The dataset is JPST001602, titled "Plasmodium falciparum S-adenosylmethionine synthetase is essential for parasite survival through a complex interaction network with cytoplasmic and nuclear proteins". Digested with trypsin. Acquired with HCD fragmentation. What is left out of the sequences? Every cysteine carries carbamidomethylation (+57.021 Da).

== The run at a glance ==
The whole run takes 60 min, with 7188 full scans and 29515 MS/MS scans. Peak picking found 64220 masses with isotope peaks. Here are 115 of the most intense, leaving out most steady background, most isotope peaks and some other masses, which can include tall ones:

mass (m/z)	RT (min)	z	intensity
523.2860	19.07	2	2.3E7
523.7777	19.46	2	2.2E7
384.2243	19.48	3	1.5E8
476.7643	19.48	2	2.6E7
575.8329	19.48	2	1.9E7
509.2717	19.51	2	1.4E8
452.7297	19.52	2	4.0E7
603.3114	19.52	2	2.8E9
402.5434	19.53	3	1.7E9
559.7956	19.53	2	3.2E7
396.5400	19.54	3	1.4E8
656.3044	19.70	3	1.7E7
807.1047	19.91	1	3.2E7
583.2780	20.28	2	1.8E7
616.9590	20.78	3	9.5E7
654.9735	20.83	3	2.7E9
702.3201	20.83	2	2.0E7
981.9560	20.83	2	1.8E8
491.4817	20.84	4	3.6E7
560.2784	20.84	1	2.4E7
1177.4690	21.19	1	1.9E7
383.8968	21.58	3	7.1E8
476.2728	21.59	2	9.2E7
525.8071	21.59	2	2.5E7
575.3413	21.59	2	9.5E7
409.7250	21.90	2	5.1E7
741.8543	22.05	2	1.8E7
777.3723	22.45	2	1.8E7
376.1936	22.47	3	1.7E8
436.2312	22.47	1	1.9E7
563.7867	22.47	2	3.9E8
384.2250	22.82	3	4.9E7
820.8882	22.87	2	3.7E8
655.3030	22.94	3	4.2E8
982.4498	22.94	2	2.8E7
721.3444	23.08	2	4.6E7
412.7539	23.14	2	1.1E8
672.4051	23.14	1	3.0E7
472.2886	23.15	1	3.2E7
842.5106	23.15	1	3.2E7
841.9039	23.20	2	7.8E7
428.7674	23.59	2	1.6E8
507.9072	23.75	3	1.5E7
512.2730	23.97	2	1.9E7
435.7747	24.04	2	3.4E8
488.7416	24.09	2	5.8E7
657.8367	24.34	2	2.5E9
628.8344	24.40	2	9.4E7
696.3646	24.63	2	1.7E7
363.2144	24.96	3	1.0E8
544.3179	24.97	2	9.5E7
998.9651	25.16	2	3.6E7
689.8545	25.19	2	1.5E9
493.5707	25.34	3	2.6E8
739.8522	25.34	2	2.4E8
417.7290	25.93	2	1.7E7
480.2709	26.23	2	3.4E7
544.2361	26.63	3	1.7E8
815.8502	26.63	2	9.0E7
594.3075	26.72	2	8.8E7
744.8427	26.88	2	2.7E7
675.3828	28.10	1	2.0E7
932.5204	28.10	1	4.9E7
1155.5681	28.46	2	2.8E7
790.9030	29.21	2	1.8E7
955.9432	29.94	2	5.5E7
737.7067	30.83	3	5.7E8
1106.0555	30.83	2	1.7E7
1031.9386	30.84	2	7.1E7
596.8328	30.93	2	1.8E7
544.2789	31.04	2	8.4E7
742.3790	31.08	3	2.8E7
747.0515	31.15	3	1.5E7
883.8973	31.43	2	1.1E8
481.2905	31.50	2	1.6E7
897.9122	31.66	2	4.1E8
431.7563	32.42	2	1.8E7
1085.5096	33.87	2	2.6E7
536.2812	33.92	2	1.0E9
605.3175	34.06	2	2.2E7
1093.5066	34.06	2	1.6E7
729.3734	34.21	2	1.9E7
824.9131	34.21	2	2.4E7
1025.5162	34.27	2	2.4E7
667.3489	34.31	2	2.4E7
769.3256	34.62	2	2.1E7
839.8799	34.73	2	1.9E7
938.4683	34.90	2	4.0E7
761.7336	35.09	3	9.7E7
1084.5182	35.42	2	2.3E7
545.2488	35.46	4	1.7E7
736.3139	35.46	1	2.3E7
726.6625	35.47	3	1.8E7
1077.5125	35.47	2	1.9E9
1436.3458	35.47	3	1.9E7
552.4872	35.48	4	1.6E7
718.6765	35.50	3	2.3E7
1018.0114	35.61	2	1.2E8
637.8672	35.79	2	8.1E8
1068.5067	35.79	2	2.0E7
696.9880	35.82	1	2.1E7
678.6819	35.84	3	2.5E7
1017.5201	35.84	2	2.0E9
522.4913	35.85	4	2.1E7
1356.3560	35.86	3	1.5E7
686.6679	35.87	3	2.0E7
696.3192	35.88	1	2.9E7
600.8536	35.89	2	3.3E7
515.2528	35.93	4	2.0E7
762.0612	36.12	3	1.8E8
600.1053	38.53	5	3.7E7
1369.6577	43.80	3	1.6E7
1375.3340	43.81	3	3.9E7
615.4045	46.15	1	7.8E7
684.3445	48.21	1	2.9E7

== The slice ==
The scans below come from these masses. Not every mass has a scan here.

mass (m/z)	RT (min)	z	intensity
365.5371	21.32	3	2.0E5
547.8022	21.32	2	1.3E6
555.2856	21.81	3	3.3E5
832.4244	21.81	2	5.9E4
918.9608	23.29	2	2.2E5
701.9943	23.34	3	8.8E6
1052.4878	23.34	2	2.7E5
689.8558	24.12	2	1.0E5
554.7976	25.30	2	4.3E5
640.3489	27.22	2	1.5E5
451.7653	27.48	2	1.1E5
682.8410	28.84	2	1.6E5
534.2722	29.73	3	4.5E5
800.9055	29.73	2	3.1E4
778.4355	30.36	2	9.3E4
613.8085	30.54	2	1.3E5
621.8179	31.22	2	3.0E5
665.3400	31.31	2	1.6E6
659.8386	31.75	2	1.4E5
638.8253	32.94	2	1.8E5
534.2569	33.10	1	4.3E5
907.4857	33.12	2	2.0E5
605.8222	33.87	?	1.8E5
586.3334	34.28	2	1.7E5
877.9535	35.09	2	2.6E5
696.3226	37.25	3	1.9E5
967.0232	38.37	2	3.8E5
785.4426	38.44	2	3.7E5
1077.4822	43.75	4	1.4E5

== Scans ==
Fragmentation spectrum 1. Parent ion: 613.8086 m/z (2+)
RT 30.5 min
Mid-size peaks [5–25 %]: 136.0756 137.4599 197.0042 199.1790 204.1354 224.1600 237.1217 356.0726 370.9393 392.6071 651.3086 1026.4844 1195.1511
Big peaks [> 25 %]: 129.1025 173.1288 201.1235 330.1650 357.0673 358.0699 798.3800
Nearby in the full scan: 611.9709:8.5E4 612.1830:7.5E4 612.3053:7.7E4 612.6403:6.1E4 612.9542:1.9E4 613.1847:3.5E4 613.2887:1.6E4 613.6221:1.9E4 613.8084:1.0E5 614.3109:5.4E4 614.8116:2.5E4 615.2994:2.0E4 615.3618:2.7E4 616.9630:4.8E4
Peak assignments: 204.14 [y2] | 651.31 [y6] | 798.38 [y7] | 1026.48 [y9] | 201.12 [b2] | 330.17 [b3] | 129.10 [y1-H2O] | 173.13 [a2]
Candidates, best first:
  SIEVFGQFN[+0.9840]GK, probability 0.95

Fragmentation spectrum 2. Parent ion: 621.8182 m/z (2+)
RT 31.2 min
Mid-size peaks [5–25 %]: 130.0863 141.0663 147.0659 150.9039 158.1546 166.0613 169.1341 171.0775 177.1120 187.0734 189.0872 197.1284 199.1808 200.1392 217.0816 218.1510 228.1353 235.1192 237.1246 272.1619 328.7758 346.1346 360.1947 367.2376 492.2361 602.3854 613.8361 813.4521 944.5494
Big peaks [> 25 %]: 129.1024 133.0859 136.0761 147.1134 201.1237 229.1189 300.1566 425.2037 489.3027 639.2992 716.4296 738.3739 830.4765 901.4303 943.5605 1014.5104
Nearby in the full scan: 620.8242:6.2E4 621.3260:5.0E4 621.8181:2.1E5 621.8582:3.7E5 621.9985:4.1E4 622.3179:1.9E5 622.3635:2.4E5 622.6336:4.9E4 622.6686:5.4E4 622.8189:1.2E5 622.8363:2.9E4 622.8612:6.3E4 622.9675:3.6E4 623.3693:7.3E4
Peak assignments: 147.11 [y1] | 492.24 [y4] | 639.30 [y5] | 738.37 [y6] | 901.43 [y7] | 1014.51 [y8] | 229.12 [b2] | 129.10 [y1-H2O] | 130.09 [y1-NH3] | 201.12 [a2] | 136.08 [Y immonium]
Candidates, best first:
  VELYVFSEEK, probability 0.99

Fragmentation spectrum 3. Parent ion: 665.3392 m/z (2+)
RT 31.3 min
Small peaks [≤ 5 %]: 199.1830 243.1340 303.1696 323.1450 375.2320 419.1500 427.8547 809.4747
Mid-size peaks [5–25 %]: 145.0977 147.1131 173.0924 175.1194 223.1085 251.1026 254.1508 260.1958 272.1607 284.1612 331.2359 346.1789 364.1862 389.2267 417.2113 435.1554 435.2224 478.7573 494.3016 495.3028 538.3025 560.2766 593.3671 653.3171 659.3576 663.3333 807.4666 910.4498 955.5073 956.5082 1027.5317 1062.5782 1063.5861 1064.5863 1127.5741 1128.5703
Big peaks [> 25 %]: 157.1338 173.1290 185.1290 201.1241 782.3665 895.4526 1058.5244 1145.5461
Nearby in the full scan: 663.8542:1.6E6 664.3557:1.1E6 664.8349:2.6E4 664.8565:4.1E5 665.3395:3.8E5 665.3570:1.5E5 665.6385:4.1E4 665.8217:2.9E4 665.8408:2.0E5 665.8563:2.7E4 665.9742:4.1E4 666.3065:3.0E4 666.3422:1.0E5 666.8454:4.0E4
Peak assignments: 175.12 [y1] | 375.23 [y3] | 538.30 [y4] | 653.32 [y5] | 782.37 [y6] | 895.45 [y7] | 1058.52 [y8] | 1145.55 [y9] | 185.13 [b2] | 272.16 [b3] | 435.22 [b4] | 254.15 [b3-H2O] | 417.21 [b4-H2O] | 157.13 [a2] | 173.13 [internal-LS-CO] | 201.12 [internal-LS] | 223.11 [internal-SY-CO] | 243.13 [internal-LE] | 251.10 [internal-SY] | 346.18 [internal-LSY-H2O] | 364.19 [internal-LSY]
Candidates, best first:
  ALSYLEDYSLR, probability 0.99

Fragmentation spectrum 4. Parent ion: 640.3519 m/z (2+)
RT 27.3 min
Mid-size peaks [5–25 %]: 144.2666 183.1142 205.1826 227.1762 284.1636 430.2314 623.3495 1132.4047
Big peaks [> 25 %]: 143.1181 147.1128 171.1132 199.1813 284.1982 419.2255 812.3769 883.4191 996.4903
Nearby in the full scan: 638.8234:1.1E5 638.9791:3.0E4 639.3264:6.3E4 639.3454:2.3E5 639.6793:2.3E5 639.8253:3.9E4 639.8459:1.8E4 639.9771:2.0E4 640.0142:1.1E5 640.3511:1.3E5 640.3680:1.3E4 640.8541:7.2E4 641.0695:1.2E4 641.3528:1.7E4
Peak assignments: 147.11 [y1] | 419.23 [y4] | 812.38 [y7] | 883.42 [y8] | 996.49 [y9] | 171.11 [b2] | 284.20 [b3] | 143.12 [a2] | 199.18 [internal-IL-CO] | 227.18 [internal-IL]
Candidates, best first:
  GILIATYEQGSK, probability 0.99

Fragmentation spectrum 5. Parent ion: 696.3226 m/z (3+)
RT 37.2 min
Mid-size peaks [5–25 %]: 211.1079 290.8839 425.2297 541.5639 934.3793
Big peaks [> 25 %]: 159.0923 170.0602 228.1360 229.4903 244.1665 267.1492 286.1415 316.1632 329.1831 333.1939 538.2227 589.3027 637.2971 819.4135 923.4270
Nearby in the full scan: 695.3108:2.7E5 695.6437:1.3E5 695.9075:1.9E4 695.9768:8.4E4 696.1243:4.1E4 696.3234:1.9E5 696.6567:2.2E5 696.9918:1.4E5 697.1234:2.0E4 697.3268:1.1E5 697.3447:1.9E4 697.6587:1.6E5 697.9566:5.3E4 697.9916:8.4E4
Peak assignments: no assignments
Candidates, best first: none found

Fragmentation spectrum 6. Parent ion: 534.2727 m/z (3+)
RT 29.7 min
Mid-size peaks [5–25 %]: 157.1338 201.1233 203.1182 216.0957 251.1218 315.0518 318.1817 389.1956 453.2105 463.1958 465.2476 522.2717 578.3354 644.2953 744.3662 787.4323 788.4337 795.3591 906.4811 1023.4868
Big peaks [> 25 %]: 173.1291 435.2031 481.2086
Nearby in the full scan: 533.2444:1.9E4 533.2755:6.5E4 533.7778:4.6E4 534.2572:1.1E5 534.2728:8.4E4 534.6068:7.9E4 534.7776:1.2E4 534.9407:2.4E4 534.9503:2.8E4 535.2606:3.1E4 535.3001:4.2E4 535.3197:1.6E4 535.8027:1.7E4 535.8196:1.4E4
Peak assignments: 318.18 [y3] | 465.25 [y4] | 578.34 [y5] | 906.48 [y8] | 522.27 [y9 2+] | 644.30 [y11 2+] | 744.37 [y13 2+] | 201.12 [b2] | 1023.49 [b9] | 173.13 [a2]
Candidates, best first:
  ISIEDHNVDIFGNK, probability 0.99

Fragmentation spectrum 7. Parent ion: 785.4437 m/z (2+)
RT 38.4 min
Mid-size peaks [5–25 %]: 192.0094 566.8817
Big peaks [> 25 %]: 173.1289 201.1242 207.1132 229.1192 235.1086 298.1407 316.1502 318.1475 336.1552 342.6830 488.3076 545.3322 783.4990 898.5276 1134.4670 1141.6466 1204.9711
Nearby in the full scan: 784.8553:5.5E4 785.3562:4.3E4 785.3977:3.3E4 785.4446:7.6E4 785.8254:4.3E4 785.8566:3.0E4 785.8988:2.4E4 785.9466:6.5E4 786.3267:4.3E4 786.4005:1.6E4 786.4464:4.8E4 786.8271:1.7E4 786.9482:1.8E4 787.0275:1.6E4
Peak assignments: 488.31 [y4] | 783.50 [y7] | 898.53 [y8] | 1141.65 [y11] | 229.12 [b2] | 316.15 [b3] | 298.14 [b3-H2O] | 201.12 [a2]
Candidates, best first:
  DLSIGSVDPVVVELK, probability 0.90

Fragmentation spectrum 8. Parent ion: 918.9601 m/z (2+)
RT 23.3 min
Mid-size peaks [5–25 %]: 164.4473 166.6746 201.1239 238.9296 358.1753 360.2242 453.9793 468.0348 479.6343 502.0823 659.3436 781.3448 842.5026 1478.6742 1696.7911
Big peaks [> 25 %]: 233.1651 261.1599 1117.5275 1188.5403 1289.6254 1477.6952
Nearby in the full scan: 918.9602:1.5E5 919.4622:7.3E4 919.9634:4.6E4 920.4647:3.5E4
Peak assignments: 659.34 [y6] | 1117.53 [y10] | 1188.54 [y11] | 1289.63 [y12] | 1477.70 [y14] | 261.16 [b2] | 360.22 [b3] | 358.18 [y3-NH3] | 233.17 [a2] | 201.12 [internal-VT]
Candidates, best first:
  FLVTSTASDQQNGINNK, probability 0.90

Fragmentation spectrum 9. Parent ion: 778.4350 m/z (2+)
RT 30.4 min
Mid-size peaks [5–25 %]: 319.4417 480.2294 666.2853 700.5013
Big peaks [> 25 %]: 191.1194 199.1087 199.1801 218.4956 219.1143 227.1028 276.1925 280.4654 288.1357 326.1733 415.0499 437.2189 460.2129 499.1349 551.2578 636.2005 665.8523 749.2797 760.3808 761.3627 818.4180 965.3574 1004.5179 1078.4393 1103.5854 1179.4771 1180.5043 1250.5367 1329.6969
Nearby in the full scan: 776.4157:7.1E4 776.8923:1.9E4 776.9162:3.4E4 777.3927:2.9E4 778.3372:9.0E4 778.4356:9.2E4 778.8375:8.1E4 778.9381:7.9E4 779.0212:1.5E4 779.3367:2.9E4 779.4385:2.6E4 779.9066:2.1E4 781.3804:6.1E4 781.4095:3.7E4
Peak assignments: 818.42 [y7] | 1004.52 [y9] | 1103.59 [y10] | 1329.70 [y12] | 199.18 [a2]
Candidates, best first:
  IIPEVSVTENVVEK, probability 0.90

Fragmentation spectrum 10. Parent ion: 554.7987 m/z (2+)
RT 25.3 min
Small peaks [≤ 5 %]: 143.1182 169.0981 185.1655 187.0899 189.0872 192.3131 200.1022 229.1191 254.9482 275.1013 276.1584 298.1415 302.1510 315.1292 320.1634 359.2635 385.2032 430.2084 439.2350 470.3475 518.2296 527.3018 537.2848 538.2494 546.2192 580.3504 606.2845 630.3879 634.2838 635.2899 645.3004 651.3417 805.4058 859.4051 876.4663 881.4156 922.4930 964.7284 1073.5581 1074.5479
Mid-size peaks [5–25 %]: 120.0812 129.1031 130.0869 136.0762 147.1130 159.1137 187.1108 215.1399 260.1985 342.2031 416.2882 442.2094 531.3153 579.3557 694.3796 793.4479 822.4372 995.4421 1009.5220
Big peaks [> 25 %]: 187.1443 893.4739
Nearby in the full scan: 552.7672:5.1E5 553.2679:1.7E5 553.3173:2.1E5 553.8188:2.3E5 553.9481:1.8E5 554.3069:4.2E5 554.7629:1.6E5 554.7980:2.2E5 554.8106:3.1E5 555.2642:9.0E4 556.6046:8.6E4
Peak assignments: 147.11 [y1] | 359.26 [y3] | 531.32 [y5] | 630.39 [y6] | 793.45 [y7] | 922.49 [y8] | 1009.52 [y9] | 187.11 [b2] | 129.10 [y1-H2O] | 130.09 [y1-NH3] | 169.10 [b2-H2O] | 298.14 [b3-H2O] | 159.11 [a2] | 320.16 [internal-YVG] | 136.08 [Y immonium]
Candidates, best first:
  VSEYVGDIVK, probability 0.98
Probably mixed in: TIAQDYGVLK (2+), giving 215.14 [b2] | 260.20 [y2] | 416.29 [y4] | 579.36 [y5] | 694.38 [y6] | 822.44 [y7] | 893.47 [y8]

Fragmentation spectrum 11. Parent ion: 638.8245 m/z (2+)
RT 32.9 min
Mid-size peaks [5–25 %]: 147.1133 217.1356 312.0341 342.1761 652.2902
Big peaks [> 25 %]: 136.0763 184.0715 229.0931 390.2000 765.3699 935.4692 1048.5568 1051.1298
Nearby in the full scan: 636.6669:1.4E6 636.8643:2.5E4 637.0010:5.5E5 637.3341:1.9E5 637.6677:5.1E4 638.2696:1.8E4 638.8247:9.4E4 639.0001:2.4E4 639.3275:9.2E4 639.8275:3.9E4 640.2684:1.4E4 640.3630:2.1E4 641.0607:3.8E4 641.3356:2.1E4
Peak assignments: 147.11 [y1] | 390.20 [y4] | 652.29 [y6] | 765.37 [y7] | 935.47 [y9] | 1048.56 [y10] | 229.09 [b2] | 342.18 [b3]
Candidates, best first:
  NNIGILMMAGDK, probability 0.99

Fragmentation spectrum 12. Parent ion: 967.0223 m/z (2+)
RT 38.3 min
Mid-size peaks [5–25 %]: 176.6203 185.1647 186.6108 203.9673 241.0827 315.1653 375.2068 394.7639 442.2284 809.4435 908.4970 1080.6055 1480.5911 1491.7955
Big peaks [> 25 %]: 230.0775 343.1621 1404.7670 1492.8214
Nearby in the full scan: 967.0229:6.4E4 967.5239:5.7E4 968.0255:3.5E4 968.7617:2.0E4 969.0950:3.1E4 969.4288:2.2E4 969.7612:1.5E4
Peak assignments: 809.44 [y7] | 908.50 [y8] | 1080.61 [y10] | 1404.77 [y14] | 1491.80 [y15] | 230.08 [b2] | 343.16 [b3] | 442.23 [b4] | 315.17 [a3]
Candidates, best first:
  DNIVSPGGITAVGLYSLEK, probability 0.90

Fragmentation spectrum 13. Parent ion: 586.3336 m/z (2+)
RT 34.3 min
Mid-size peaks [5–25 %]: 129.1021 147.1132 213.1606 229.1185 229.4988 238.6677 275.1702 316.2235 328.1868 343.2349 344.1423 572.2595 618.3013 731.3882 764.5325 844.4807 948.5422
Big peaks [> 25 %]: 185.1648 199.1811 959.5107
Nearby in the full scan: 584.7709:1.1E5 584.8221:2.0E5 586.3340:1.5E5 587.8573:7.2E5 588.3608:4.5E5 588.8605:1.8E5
Peak assignments: 147.11 [y1] | 275.17 [y2] | 618.30 [y5] | 731.39 [y6] | 844.48 [y7] | 959.51 [y8] | 213.16 [b2] | 328.19 [b3] | 129.10 [y1-H2O] | 185.16 [a2] | 229.12 [internal-ID]
Candidates, best first:
  VIDILDDIQK, probability 0.99

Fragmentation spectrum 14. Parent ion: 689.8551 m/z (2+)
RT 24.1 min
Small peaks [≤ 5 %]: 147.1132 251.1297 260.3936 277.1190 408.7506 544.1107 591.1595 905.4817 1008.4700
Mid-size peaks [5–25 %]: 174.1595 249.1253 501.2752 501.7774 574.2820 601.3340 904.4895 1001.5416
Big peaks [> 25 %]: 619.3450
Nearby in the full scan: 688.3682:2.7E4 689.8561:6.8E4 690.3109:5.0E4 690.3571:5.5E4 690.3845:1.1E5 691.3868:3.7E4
Peak assignments: no assignments
Candidates, best first: not identified

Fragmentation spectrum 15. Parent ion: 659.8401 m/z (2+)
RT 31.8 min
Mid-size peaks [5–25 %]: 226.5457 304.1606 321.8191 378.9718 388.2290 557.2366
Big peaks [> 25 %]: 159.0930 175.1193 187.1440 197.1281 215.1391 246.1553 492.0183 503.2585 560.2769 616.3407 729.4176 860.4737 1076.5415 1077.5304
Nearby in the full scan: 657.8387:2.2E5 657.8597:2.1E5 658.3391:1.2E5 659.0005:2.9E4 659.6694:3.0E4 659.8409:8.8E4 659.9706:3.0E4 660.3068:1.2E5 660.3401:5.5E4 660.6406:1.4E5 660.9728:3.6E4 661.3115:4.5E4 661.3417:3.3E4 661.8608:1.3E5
Peak assignments: 175.12 [y1] | 388.23 [y3] | 503.26 [y4] | 616.34 [y5] | 729.42 [y6] | 860.47 [y7] | 1076.54 [y9] | 215.14 [a2]
Candidates, best first:
  EIDTMLIDVNR, probability 0.99

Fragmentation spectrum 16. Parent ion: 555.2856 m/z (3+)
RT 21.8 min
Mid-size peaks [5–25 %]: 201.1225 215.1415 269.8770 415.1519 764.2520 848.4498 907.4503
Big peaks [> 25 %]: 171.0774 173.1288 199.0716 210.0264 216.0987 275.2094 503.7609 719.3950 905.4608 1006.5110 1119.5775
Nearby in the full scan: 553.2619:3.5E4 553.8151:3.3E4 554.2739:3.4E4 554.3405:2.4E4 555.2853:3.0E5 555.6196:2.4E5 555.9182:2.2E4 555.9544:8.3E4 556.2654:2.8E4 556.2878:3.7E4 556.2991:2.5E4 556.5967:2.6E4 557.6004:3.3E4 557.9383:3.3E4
Peak assignments: 275.21 [y2] | 719.40 [y6] | 848.45 [y7] | 905.46 [y8] | 1006.51 [y9] | 503.76 [y9 2+] | 216.10 [b2] | 199.07 [b2-NH3] | 415.15 [b4-NH3] | 173.13 [internal-SL-CO] | 201.12 [internal-SL] | 215.14 [internal-LT]
Candidates, best first:
  TNESLLTGESEDIKK, probability 0.99

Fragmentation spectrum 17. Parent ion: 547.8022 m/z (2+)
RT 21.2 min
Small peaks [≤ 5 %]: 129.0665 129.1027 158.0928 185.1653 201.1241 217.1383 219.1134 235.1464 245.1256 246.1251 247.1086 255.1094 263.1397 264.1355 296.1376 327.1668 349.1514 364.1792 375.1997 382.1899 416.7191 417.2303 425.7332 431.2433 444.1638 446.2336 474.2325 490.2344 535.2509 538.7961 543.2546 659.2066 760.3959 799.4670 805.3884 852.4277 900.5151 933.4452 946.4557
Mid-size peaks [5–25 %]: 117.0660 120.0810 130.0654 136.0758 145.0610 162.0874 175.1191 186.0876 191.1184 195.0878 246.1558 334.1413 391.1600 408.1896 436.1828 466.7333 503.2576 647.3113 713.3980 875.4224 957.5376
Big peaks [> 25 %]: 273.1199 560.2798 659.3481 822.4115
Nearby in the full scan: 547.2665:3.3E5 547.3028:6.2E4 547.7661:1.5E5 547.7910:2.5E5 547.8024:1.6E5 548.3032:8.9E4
Peak assignments: 175.12 [y1] | 474.23 [y4] | 799.47 [y7] | 900.52 [y8] | 957.54 [y9] | 195.09 [b2] | 296.14 [b3] | 158.09 [y1-NH3] | 273.12 [y2-NH3] | 538.80 [precursor-H2O 2+]
Candidates, best first:
  HGTLVLPSDR, probability 0.99

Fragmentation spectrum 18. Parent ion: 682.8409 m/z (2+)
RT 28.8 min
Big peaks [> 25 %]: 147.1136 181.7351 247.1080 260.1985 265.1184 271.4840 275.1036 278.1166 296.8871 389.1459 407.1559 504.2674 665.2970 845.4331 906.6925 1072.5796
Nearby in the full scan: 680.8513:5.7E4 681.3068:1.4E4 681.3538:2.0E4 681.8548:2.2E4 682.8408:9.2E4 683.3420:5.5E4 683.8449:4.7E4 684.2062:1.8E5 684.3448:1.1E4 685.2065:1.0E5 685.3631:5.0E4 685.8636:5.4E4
Peak assignments: 147.11 [y1] | 260.20 [y2] | 504.27 [y4] | 845.43 [y7] | 1072.58 [y9] | 407.16 [b3] | 275.10 [b2-H2O] | 389.15 [b3-H2O] | 265.12 [a2] | 278.12 [internal-YN]
Candidates, best first:
  EYNINNLEDLK, probability 0.99

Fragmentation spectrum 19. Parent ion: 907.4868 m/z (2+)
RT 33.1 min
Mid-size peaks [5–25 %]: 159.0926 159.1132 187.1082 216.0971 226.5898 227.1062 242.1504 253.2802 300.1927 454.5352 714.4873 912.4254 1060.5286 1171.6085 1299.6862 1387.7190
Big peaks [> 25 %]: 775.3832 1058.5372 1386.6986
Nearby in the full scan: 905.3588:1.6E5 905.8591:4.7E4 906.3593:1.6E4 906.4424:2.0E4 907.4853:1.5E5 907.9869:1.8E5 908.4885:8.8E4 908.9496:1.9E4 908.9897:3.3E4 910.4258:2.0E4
Peak assignments: 775.38 [y7] | 1058.54 [y10] | 1171.61 [y11] | 1299.69 [y13] | 1386.70 [y14] | 187.11 [b2] | 300.19 [b3] | 159.11 [a2] | 216.10 [internal-QS] | 242.15 [internal-LQ]
Candidates, best first:
  SVLQSGALPSVGVDELDK, probability 0.90

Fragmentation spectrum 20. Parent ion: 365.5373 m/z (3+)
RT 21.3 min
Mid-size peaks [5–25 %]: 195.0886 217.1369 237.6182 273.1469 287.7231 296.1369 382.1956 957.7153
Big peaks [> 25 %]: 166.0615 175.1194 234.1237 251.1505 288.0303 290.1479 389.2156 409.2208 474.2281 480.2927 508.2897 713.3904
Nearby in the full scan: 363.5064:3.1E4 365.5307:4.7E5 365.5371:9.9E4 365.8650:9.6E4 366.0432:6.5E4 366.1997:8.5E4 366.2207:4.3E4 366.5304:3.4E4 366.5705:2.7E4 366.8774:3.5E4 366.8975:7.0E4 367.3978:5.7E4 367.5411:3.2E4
The same neutral mass as scan 17, in a different charge state and at about the same time. Shared peaks include that scan's b2, b3, y1 and y4.
Peak assignments: 175.12 [y1] | 290.15 [y2] | 474.23 [y4] | 237.62 [y4 2+] | 195.09 [b2] | 296.14 [b3] | 409.22 [b4] | 508.29 [b5] | 480.29 [a5]
Candidates, best first:
  HGTLVLPSDR, probability 0.99

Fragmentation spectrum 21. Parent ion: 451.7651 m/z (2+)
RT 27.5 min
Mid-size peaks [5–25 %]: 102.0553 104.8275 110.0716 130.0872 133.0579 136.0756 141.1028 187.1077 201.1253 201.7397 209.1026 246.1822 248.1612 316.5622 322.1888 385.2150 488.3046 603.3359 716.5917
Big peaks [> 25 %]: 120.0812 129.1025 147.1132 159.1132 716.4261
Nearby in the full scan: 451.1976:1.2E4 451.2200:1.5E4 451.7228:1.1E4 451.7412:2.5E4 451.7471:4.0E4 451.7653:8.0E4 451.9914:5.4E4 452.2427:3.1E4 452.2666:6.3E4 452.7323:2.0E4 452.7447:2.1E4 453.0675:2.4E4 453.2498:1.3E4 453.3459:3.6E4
Peak assignments: 147.11 [y1] | 246.18 [y2] | 488.30 [y4] | 603.34 [y5] | 716.43 [y6] | 187.11 [b2] | 129.10 [y1-H2O] | 130.09 [y1-NH3] | 159.11 [a2] | 102.06 [E immonium]
Candidates, best first:
  SVIDIEVK, probability 0.95

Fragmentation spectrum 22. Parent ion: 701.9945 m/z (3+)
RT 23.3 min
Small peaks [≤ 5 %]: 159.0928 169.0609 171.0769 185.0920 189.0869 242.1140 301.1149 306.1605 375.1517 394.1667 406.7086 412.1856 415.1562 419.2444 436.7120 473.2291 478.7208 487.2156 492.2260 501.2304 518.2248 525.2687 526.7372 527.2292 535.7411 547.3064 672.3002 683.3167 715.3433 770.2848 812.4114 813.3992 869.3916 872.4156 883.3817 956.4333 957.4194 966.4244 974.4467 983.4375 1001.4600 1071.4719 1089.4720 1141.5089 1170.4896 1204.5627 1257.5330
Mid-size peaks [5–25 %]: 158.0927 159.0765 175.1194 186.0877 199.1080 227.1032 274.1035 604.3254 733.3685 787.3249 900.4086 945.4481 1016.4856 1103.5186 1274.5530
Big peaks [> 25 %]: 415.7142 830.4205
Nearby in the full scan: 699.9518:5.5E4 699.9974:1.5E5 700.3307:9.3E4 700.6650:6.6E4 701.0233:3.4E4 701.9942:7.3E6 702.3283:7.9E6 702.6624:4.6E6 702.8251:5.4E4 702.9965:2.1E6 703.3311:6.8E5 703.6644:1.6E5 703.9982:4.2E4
Peak assignments: 175.12 [y1] | 306.16 [y2] | 419.24 [y3] | 547.31 [y4] | 604.33 [y5] | 733.37 [y6] | 830.42 [y7] | 415.71 [y7 2+] | 945.45 [y8] | 473.23 [y8 2+] | 1016.49 [y9] | 1103.52 [y10] | 1204.56 [y11] | 186.09 [b2] | 301.11 [b3] | 415.16 [b4] | 672.30 [b6] | 787.32 [b7] | 394.17 [b7 2+] | 900.41 [b8] | 1001.46 [b9] | 501.23 [b9 2+] | 1274.55 [b12] | 812.41 [y7-H2O] | 813.40 [y7-NH3] | 406.71 [y7-H2O 2+] | 169.06 [b2-NH3] | 883.38 [b8-NH3] | 983.44 [b9-H2O] | 492.23 [b9-H2O 2+] | 535.74 [b10-H2O 2+] | 1141.51 [b11-H2O] | 1257.53 [b12-NH3] | 956.43 [b18-H2O 2+] | 158.09 [a2] | 872.42 [a8] | 159.08 [internal-SA] | 171.08 [internal-TS-H2O] | 189.09 [internal-TS] | 199.11 [internal-PE-CO] | 227.10 [internal-PE] | 274.10 [internal-SAD] | 375.15 [internal-TSAD] | 412.19 [internal-PEGQ] | 487.22 [internal-DNKE] | 525.27 [internal-PEGQI]
Candidates, best first:
  NADNKEDLTSADPEGQIMR, probability 0.99

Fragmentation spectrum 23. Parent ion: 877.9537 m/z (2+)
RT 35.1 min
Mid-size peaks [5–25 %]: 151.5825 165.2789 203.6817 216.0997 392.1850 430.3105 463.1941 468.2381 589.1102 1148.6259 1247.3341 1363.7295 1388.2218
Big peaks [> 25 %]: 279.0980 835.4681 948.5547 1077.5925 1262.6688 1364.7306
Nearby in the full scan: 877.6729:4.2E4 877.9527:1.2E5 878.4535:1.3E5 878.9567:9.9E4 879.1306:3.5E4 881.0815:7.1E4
Peak assignments: 430.31 [y4] | 835.47 [y8] | 948.55 [y9] | 1077.59 [y10] | 1148.63 [y11] | 1262.67 [y12] | 1363.73 [y13] | 279.10 [b2] | 392.19 [b3] | 216.10 [internal-TN] | 1364.73 [y13 isotope]
Candidates, best first:
  YDITNAEIGFNSGLIK, probability 0.99

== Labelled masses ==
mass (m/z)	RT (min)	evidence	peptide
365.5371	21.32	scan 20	HGTLVLPSDR
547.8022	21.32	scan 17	HGTLVLPSDR
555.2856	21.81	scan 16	TNESLLTGESEDIKK
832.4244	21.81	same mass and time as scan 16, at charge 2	TNESLLTGESEDIKK
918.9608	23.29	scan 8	FLVTSTASDQQNGINNK
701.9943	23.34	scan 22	NADNKEDLTSADPEGQIMR
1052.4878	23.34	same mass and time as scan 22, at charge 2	NADNKEDLTSADPEGQIMR
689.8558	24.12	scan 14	unassigned
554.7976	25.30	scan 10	VSEYVGDIVK
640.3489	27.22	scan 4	GILIATYEQGSK
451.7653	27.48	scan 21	SVIDIEVK
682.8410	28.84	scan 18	EYNINNLEDLK
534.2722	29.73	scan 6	ISIEDHNVDIFGNK
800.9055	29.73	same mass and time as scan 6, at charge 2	ISIEDHNVDIFGNK
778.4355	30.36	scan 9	IIPEVSVTENVVEK
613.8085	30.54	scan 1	SIEVFGQFN[+0.9840]GK
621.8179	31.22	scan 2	VELYVFSEEK
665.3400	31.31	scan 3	ALSYLEDYSLR
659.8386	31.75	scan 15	EIDTMLIDVNR
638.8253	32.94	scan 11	NNIGILMMAGDK
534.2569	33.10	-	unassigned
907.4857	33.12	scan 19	SVLQSGALPSVGVDELDK
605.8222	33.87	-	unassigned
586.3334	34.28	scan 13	VIDILDDIQK
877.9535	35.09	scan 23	YDITNAEIGFNSGLIK
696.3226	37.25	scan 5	unassigned
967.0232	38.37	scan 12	DNIVSPGGITAVGLYSLEK
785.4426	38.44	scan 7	DLSIGSVDPVVVELK
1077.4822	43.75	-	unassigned